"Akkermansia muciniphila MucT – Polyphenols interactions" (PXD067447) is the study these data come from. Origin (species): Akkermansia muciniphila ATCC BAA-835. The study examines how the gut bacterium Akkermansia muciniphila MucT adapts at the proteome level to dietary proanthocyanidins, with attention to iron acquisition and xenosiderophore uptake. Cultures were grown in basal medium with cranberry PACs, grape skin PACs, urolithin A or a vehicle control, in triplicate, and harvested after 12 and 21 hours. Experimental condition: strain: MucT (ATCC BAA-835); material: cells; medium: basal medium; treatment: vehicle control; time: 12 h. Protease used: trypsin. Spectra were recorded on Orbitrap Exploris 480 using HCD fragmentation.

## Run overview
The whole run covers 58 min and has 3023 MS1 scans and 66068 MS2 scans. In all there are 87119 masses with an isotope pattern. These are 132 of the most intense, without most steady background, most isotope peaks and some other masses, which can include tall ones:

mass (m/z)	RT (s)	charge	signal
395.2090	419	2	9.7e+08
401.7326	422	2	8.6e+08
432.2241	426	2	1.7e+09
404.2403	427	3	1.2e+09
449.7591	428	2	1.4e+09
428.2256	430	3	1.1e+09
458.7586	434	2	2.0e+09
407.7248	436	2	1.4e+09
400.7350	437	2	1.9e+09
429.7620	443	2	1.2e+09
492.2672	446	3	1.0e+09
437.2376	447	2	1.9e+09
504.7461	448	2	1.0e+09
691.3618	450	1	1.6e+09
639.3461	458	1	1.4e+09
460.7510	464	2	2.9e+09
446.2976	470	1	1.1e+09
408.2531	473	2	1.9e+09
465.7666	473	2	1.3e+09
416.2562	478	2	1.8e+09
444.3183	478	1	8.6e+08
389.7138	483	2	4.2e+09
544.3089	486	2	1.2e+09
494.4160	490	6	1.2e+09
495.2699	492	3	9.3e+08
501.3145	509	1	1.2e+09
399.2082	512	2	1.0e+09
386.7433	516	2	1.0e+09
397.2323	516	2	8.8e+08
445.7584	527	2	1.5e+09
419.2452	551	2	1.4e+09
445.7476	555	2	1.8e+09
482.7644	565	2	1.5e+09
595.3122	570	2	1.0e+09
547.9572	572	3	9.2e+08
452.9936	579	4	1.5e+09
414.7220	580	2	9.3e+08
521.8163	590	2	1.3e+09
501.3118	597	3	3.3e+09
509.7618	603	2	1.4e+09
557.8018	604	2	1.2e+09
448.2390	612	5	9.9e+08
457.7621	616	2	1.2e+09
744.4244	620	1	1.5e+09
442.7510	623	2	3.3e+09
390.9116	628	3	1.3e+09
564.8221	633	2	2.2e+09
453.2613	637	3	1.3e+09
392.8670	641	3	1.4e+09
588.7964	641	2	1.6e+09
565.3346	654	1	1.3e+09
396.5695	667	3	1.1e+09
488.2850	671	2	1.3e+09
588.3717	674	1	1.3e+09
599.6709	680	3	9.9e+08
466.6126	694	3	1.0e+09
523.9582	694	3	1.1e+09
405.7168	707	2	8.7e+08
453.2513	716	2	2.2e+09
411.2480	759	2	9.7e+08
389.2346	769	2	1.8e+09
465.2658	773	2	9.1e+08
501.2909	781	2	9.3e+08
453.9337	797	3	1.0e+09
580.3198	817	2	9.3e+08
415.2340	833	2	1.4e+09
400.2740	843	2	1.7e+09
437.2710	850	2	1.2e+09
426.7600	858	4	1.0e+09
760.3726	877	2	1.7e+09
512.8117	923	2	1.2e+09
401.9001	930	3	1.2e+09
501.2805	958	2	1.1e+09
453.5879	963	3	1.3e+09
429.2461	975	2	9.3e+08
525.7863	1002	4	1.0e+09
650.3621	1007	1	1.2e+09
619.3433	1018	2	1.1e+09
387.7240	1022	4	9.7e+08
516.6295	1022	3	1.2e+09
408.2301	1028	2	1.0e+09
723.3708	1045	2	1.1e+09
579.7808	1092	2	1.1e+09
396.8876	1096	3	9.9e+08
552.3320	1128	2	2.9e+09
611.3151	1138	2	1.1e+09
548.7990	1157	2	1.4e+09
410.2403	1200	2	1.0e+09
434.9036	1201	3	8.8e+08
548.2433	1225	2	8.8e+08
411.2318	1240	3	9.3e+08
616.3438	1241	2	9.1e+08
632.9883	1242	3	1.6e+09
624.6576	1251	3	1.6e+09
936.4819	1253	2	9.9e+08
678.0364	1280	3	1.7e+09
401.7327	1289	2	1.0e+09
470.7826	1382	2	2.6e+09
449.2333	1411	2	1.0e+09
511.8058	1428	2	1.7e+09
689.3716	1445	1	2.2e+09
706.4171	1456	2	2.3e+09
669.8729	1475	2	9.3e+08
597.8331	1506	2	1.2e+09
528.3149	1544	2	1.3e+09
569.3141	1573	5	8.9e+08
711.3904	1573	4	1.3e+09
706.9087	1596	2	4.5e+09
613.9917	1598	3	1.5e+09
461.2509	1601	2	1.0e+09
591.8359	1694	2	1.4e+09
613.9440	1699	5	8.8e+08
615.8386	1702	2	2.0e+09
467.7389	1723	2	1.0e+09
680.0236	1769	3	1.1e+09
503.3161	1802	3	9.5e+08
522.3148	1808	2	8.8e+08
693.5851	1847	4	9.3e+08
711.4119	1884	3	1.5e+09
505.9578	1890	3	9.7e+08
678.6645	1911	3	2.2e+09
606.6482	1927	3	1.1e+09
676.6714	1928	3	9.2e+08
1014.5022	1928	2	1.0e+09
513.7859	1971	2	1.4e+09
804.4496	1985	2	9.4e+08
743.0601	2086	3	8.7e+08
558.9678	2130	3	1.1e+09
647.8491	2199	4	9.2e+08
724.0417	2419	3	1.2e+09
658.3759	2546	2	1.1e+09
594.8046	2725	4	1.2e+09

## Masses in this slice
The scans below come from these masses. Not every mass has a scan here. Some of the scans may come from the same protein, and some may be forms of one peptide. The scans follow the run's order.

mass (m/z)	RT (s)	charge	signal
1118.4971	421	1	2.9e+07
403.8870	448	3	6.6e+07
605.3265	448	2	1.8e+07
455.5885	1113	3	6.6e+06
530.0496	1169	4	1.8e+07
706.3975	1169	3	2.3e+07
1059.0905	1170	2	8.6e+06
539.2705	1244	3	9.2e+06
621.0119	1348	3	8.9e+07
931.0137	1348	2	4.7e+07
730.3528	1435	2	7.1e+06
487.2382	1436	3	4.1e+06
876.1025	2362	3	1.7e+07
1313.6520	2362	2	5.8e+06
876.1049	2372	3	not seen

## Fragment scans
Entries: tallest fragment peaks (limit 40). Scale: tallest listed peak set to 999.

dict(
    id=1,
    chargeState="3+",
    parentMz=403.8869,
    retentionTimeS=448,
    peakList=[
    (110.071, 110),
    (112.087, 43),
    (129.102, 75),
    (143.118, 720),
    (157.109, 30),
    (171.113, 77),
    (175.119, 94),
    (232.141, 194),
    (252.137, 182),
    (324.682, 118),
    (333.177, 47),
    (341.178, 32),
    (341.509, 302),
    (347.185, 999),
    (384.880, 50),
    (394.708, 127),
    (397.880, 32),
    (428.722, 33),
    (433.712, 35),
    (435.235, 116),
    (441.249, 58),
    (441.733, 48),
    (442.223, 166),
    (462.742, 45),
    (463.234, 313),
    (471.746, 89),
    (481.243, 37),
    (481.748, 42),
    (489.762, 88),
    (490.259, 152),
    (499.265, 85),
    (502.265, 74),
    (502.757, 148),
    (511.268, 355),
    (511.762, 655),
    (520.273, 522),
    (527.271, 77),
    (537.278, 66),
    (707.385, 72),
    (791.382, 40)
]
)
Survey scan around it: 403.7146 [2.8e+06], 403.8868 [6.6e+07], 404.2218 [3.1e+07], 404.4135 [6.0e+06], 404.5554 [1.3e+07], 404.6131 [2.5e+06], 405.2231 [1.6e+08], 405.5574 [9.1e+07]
Proposed sequence: GLPPRADRDGR (prob. 99%)
Protein: DUF4398 domain-containing protein (Amuc_1904, B2UNK2)
Peak annotations: 112.087 -> immonium R-NH3; 143.118 -> a2; 157.109 -> y1-H2O; 171.113 -> b2; 175.119 -> y1; 232.141 -> y2; 252.137 -> y4(2+); 347.185 -> y9(3+); 384.880 -> y10(3+); 397.880 -> precursor-H2O(3+); 462.742 -> y8-H2O(2+); 463.234 -> y8-NH3(2+); 471.746 -> y8(2+); 481.243 -> b9-NH3(2+); 481.748 -> b9-NH3(2+) 13C; 489.762 -> b9(2+); 511.268 -> y9-H2O(2+); 511.762 -> y9-NH3(2+); 520.273 -> y9(2+); 537.278 -> int PPRAD; 707.385 -> b7

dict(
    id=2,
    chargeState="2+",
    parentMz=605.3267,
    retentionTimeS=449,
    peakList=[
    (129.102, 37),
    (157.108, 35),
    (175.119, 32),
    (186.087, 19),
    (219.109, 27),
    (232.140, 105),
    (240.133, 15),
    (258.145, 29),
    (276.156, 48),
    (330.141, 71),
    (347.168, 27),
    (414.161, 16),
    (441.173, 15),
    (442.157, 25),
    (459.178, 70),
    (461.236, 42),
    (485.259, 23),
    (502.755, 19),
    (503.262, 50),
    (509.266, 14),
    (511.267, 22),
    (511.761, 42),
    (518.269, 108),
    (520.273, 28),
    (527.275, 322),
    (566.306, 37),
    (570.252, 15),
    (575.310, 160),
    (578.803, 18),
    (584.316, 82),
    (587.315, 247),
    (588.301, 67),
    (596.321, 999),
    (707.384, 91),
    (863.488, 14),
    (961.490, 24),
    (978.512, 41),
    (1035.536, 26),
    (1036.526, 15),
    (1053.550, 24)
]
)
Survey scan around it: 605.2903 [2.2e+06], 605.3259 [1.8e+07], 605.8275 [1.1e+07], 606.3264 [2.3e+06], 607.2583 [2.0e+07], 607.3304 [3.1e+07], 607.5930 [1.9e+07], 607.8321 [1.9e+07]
Same neutral mass as scan 1, at another charge and at about the same time. Shared peaks include that scan's b7, y1, y2 and y9(2+).
Proposed sequence: GLPPRADRDGR (prob. 99%)
Protein: DUF4398 domain-containing protein (Amuc_1904, B2UNK2)
Peak annotations: 157.108 -> y1-H2O; 175.119 -> y1; 232.140 -> y2; 330.141 -> y3-NH3; 347.168 -> y3; 485.259 -> y4-H2O; 503.262 -> y4; 509.266 -> b10-H2O(2+); 511.267 -> y9-H2O(2+); 511.761 -> y9-NH3(2+); 518.269 -> b10(2+); 520.273 -> y9(2+); 596.321 -> precursor-H2O(2+); 707.384 -> b7; 863.488 -> b8; 961.490 -> b9-NH3; 978.512 -> b9; 1035.536 -> b10

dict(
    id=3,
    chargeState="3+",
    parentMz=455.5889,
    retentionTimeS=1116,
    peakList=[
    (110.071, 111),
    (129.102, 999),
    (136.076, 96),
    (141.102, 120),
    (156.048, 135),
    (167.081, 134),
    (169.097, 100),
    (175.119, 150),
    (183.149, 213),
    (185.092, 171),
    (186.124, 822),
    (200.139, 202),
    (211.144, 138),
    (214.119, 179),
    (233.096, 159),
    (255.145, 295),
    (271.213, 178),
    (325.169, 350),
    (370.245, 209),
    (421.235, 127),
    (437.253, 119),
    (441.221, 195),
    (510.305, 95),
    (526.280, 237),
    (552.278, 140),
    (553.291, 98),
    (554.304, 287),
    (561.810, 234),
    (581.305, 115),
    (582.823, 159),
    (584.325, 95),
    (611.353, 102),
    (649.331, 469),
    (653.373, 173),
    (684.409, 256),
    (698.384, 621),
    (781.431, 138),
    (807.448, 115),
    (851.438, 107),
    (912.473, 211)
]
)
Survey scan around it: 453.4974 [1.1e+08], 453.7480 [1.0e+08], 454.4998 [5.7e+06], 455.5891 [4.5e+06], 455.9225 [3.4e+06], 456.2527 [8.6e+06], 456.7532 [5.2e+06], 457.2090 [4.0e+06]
Proposed sequence: GGKPLMQVLHER (prob. 99%)
Protein: Nitroreductase (Amuc_0770, B2UQ70)
Peak annotations: 110.071 -> immonium H; 175.119 -> y1; 441.221 -> y3; 553.291 -> y9-NH3(2+); 554.304 -> y4; 561.810 -> y9(2+); 584.325 -> b6; 653.373 -> y5; 781.431 -> y6; 912.473 -> y7

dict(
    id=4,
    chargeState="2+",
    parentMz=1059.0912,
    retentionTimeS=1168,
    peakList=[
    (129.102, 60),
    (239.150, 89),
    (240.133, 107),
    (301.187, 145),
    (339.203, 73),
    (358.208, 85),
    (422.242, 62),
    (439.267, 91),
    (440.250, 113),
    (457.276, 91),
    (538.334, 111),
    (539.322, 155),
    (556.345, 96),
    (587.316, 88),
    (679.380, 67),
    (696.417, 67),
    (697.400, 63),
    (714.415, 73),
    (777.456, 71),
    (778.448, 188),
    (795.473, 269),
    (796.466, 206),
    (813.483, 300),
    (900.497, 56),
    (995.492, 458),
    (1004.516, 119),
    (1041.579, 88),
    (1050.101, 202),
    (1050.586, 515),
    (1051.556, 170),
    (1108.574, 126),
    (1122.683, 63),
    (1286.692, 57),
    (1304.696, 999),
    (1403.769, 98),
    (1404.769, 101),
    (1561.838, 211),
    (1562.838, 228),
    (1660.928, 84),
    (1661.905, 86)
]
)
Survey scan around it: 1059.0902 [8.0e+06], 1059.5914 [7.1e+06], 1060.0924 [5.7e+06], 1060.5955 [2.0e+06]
Proposed sequence: QKTVVGTVPVLPSSHGTQPGK (prob. 99%)
Protein: DUF4398 domain-containing protein (Amuc_1904, B2UNK2)
Peak annotations: 129.102 -> y1-H2O; 239.150 -> b2-H2O; 240.133 -> b2-NH3; 301.187 -> y3; 358.208 -> b3; 439.267 -> b4-H2O; 440.250 -> b4-NH3; 457.276 -> b4; 538.334 -> b5-H2O; 539.322 -> b5-NH3; 556.345 -> b5; 587.316 -> y6; 697.400 -> b14(2+); 714.415 -> b7; 795.473 -> b8-H2O; 813.483 -> b8; 995.492 -> y10; 1050.586 -> precursor-NH3(2+); 1108.574 -> y11; 1122.683 -> b11; 1286.692 -> y13-H2O; 1304.696 -> y13; 1403.769 -> y14; 1404.769 -> y14 13C; 1561.838 -> y16; 1562.838 -> y16 13C

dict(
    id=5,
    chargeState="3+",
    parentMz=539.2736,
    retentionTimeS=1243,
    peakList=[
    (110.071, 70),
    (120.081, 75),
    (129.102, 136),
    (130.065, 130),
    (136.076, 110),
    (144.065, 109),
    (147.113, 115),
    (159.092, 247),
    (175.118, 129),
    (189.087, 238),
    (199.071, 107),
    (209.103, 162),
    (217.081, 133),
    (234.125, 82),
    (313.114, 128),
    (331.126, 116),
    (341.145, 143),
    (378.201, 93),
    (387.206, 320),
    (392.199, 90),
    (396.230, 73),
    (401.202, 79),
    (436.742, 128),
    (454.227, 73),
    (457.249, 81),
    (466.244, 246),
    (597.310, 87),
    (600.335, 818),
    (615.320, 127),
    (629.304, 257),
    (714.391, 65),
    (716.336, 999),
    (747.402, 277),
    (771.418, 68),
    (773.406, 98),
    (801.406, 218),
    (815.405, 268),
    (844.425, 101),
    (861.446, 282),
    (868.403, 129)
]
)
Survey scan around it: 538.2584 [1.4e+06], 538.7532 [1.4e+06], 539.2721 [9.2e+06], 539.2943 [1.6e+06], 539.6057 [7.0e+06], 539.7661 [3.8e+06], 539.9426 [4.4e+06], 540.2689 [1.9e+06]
Proposed sequence: RKGDGTWVSYYQR (prob. 99%)
Protein: Fucosyltransferase C-terminal domain-containing protein (Amuc_0760, B2UQ61)
Peak annotations: 136.076 -> immonium Y; 159.092 -> immonium W; 175.118 -> y1; 392.199 -> b7-H2O(2+); 401.202 -> b7(2+); 457.249 -> b4; 466.244 -> y3; 597.310 -> b6-H2O; 615.320 -> b6; 629.304 -> y4; 716.336 -> y5; 773.406 -> a7; 801.406 -> b7; 815.405 -> y6
Likely interfering peptide: DTNFPNEIK [z=2] - 147.113 -> y1; 217.081 -> b2; 331.126 -> b3; 600.335 -> y5; 747.402 -> y6; 861.446 -> y7

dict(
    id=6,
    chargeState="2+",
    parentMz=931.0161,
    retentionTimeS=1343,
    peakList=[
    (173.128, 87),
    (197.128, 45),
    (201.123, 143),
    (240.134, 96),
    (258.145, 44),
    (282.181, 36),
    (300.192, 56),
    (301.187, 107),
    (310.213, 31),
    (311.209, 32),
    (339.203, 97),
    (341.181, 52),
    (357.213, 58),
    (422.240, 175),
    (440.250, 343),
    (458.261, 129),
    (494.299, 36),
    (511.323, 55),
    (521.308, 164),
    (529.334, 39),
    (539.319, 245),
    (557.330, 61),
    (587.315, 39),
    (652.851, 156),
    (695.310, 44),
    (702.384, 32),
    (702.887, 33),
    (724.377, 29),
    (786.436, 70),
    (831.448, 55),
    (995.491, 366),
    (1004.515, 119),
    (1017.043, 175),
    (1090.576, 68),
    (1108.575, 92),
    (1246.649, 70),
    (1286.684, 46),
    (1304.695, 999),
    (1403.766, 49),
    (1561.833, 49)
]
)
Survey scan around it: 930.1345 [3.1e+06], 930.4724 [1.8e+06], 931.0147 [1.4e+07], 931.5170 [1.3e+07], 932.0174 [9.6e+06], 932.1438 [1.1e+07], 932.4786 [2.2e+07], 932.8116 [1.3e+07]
Relative to scan 4, this peptide measures about 256.15 Da lighter. The peaks in common include scan 4's y3, y6, y10, y11, y13, y14 and y16. Moved by the same mass: that scan's b4 to 201.123 (b2 here), b5 to 300.192 (b3 here), b7 to 458.261 (b5 here), b8 to 557.330 (b6 here).
Proposed sequence: TVVGTVPVLPSSHGTQPGK (prob. 99%)
Protein: DUF4398 domain-containing protein (Amuc_1904, B2UNK2)
Peak annotations: 173.128 -> a2; 197.128 -> int VP; 201.123 -> b2; 240.134 -> int VGT-H2O; 258.145 -> int VGT; 282.181 -> b3-H2O; 300.192 -> b3; 301.187 -> y3; 310.213 -> int PVL; 339.203 -> b4-H2O; 357.213 -> b4; 440.250 -> b5-H2O; 458.261 -> b5; 494.299 -> int PVLPS; 529.334 -> a6; 539.319 -> b6-H2O; 557.330 -> b6; 587.315 -> y6; 652.851 -> y13(2+); 702.384 -> y14(2+); 702.887 -> y14(2+) 13C; 724.377 -> y7; 995.491 -> y10; 1108.575 -> y11; 1286.684 -> y13-H2O; 1304.695 -> y13; 1403.766 -> y14; 1561.833 -> y16

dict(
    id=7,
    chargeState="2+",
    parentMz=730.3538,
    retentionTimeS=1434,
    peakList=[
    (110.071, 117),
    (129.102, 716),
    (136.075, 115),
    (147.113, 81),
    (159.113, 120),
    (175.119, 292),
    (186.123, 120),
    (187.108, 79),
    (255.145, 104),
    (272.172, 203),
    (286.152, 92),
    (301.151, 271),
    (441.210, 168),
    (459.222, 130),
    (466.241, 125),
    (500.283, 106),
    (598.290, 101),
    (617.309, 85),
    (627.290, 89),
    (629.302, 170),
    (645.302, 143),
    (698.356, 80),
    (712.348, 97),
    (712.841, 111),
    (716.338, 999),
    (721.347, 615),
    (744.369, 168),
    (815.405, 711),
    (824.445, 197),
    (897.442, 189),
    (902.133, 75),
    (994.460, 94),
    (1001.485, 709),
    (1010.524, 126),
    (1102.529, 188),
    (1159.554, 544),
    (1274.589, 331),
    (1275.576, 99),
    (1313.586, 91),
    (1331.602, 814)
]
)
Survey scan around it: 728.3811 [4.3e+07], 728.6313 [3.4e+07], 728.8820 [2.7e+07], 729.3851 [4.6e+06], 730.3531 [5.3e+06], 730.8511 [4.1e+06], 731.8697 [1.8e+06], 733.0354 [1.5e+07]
Compared with scan 5, this peptide measures about 156.11 Da lighter. Shared peaks include that scan's y1, y3, y4, y5 and y6. Moved by the same mass: that scan's b4 to 301.151 (b3 here), b6 to 459.222 (b5 here), b7 to 645.302 (b6 here).
Proposed sequence: KGDGTWVSYYQR (prob. 99%)
Protein: Fucosyltransferase C-terminal domain-containing protein (Amuc_0760, B2UQ61)
Peak annotations: 136.075 -> immonium Y; 159.113 -> int VS-CO; 175.119 -> y1; 186.123 -> b2; 187.108 -> int VS; 286.152 -> y2-NH3; 301.151 -> b3; 441.210 -> b5-H2O; 459.222 -> b5; 466.241 -> y3; 617.309 -> a6; 627.290 -> b6-H2O; 629.302 -> y4; 645.302 -> b6; 716.338 -> y5; 721.347 -> precursor-H2O(2+); 744.369 -> b7; 815.405 -> y6; 994.460 -> b9; 1001.485 -> y7; 1102.529 -> y8; 1159.554 -> y9; 1274.589 -> y10; 1313.586 -> y11-H2O; 1331.602 -> y11

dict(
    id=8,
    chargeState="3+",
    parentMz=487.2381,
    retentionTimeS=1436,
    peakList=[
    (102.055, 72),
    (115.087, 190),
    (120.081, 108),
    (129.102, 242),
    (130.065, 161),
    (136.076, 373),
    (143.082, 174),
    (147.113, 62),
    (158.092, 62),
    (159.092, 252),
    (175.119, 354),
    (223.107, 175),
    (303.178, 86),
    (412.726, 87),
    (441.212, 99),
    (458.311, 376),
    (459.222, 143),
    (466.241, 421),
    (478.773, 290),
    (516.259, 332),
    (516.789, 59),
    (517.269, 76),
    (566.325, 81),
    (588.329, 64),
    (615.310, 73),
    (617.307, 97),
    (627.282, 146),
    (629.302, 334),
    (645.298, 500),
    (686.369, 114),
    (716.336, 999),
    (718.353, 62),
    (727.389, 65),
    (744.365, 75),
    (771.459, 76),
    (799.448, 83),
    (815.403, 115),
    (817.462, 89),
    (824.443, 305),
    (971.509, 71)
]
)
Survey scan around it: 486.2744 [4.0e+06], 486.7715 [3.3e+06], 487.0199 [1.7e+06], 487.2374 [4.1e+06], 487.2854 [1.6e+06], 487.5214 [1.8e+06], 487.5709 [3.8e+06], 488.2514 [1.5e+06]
The same neutral mass as scan 7, in a different charge state and at about the same time. The peaks in common include that scan's b5, b6, b7, y1, y3, y4, y5 and y6.
Proposed sequence: KGDGTWVSYYQR (prob. 99%)
Protein: Fucosyltransferase C-terminal domain-containing protein (Amuc_0760, B2UQ61)
Peak annotations: 136.076 -> immonium Y; 158.092 -> y1-NH3; 159.092 -> immonium W; 175.119 -> y1; 303.178 -> y2; 441.212 -> b5-H2O; 459.222 -> b5; 466.241 -> y3; 617.307 -> a6; 627.282 -> b6-H2O; 629.302 -> y4; 645.298 -> b6; 716.336 -> y5; 744.365 -> b7; 815.403 -> y6

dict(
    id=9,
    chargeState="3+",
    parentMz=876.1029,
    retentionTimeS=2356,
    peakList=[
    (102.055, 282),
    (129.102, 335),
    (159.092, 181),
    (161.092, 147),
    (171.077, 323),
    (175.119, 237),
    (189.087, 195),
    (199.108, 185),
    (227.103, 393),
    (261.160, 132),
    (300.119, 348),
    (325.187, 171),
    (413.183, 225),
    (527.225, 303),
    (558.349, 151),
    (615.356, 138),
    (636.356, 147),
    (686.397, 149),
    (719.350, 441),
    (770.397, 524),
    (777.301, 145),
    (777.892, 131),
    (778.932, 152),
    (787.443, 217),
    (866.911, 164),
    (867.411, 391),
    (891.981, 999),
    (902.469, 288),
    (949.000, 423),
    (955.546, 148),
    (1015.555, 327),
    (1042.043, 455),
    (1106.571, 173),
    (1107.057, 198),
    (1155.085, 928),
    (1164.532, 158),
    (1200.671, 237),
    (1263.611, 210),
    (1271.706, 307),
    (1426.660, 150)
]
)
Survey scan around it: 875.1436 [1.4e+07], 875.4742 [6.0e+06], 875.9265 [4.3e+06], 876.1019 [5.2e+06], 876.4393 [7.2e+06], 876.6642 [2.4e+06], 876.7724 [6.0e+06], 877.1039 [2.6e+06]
Proposed sequence: TSEPEWNPEWVAGKLDTAAQLQR (prob. 99%)
Protein: DUF4398 domain-containing protein (Amuc_1904, B2UNK2)
Peak annotations: 102.055 -> immonium E; 159.092 -> immonium W; 161.092 -> a2; 171.077 -> b2-H2O; 175.119 -> y1; 189.087 -> b2; 199.108 -> int EP-CO; 227.103 -> int EP; 300.119 -> b3-H2O; 413.183 -> int PEW; 527.225 -> int PEWN; 615.356 -> y5; 636.356 -> y12(2+); 686.397 -> y6; 770.397 -> y20(3+); 778.932 -> y14(2+); 787.443 -> y7; 891.981 -> y16(2+); 902.469 -> y8; 949.000 -> y17(2+); 1015.555 -> y9; 1042.043 -> y18(2+); 1106.571 -> y19(2+); 1155.085 -> y20(2+); 1200.671 -> y11; 1271.706 -> y12

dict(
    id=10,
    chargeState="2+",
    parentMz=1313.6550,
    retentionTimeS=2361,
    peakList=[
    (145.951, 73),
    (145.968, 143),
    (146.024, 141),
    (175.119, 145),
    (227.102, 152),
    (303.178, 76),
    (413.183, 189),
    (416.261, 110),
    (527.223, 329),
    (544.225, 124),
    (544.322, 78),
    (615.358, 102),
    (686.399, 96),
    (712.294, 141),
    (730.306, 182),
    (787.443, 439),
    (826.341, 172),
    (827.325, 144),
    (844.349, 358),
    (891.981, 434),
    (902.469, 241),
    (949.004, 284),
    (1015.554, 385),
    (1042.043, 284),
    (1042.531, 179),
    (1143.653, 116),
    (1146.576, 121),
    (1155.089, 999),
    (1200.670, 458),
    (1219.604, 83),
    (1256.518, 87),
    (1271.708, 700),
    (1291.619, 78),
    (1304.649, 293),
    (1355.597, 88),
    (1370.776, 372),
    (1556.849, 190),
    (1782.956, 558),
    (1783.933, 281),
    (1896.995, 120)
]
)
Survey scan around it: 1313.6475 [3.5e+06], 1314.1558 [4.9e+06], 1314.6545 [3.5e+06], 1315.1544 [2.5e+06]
Same neutral mass as scan 9, in a different charge state and at about the same time. Shared peaks include that scan's y8, y9, y11, y12, y16(2+), y17(2+), y18(2+) and y20(2+).
Proposed sequence: TSEPEWNPEWVAGKLDTAAQLQR (prob. 99%)
Protein: DUF4398 domain-containing protein (Amuc_1904, B2UNK2)
Peak annotations: 175.119 -> y1; 227.102 -> int EP; 303.178 -> y2; 413.183 -> int PEW; 416.261 -> y3; 527.223 -> int PEWN; 544.225 -> b5; 544.322 -> y4; 615.358 -> y5; 686.399 -> y6; 712.294 -> b6-H2O; 730.306 -> b6; 787.443 -> y7; 826.341 -> b7-H2O; 827.325 -> b7-NH3; 844.349 -> b7; 891.981 -> y16(2+); 902.469 -> y8; 949.004 -> y17(2+); 1015.554 -> y9; 1042.043 -> y18(2+); 1143.653 -> y10; 1146.576 -> y20-NH3(2+); 1155.089 -> y20(2+); 1200.670 -> y11; 1219.604 -> y21(2+); 1256.518 -> b10; 1271.708 -> y12; 1304.649 -> precursor-H2O(2+); 1355.597 -> b11; 1370.776 -> y13; 1556.849 -> y14; 1782.956 -> y16; 1896.995 -> y17

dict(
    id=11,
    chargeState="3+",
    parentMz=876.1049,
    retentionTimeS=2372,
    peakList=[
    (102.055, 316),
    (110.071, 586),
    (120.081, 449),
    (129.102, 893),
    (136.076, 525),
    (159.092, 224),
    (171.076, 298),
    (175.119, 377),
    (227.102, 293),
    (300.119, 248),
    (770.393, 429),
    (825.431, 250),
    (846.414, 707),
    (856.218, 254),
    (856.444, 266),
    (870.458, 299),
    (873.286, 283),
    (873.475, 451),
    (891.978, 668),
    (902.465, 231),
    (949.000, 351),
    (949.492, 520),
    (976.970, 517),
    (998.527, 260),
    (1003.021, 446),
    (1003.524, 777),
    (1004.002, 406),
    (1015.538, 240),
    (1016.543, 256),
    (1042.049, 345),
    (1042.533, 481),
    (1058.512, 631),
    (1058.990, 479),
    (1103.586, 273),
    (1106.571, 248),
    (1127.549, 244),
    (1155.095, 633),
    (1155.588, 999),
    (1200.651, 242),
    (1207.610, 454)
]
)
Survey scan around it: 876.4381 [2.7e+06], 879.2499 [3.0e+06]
The same neutral mass as scan 10, at another charge and at about the same time. Shared peaks include scan 10's y1, y8, y9, y11, y16(2+), y17(2+), y18(2+) and y20(2+).
Proposed sequence: TSEPEWNPEWVAGKLDTAAQLQR (prob. 90%)
Protein: DUF4398 domain-containing protein (Amuc_1904, B2UNK2)
Peak annotations: 102.055 -> immonium E; 159.092 -> immonium W; 171.076 -> b2-H2O; 175.119 -> y1; 300.119 -> b3-H2O; 770.393 -> y20(3+); 891.978 -> y16(2+); 902.465 -> y8; 949.000 -> y17(2+); 998.527 -> y9-NH3; 1015.538 -> y9; 1016.543 -> y9 13C; 1042.049 -> y18(2+); 1106.571 -> y19(2+); 1155.095 -> y20(2+); 1155.588 -> y20(2+) 13C; 1200.651 -> y11

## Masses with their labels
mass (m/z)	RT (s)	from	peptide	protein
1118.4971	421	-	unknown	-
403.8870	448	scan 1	GLPPRADRDGR	DUF4398 domain-containing protein (B2UNK2)
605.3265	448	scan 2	GLPPRADRDGR	DUF4398 domain-containing protein (B2UNK2)
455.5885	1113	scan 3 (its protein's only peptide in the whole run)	GGKPLMQVLHER	Nitroreductase (B2UQ70) (rests on one peptide)
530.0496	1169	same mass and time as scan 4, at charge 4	QKTVVGTVPVLPSSHGTQPGK	DUF4398 domain-containing protein (B2UNK2)
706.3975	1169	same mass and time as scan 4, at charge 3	QKTVVGTVPVLPSSHGTQPGK	DUF4398 domain-containing protein (B2UNK2)
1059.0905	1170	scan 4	QKTVVGTVPVLPSSHGTQPGK	DUF4398 domain-containing protein (B2UNK2)
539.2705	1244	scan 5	RKGDGTWVSYYQR	Fucosyltransferase C-terminal domain-containing protein (B2UQ61)
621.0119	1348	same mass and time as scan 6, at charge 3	TVVGTVPVLPSSHGTQPGK	DUF4398 domain-containing protein (B2UNK2)
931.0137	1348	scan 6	TVVGTVPVLPSSHGTQPGK	DUF4398 domain-containing protein (B2UNK2)
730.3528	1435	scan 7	KGDGTWVSYYQR	Fucosyltransferase C-terminal domain-containing protein (B2UQ61)
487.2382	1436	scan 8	KGDGTWVSYYQR	Fucosyltransferase C-terminal domain-containing protein (B2UQ61)
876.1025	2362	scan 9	TSEPEWNPEWVAGKLDTAAQLQR	DUF4398 domain-containing protein (B2UNK2)
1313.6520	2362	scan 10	TSEPEWNPEWVAGKLDTAAQLQR	DUF4398 domain-containing protein (B2UNK2)
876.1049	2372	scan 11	TSEPEWNPEWVAGKLDTAAQLQR	DUF4398 domain-containing protein (B2UNK2)

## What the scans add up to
- Scans 1, 2, 4, 6, 9, 10 and 11: 4 peptides of DUF4398 domain-containing protein (Amuc_1904, B2UNK2). These scans cover residues 66-88, 127-147 and 181-191 of its 196 residues.
- Scans 5, 7 and 8: 2 peptides of Fucosyltransferase C-terminal domain-containing protein (Amuc_0760, B2UQ61). These scans cover residues 299-311 of its 332 residues.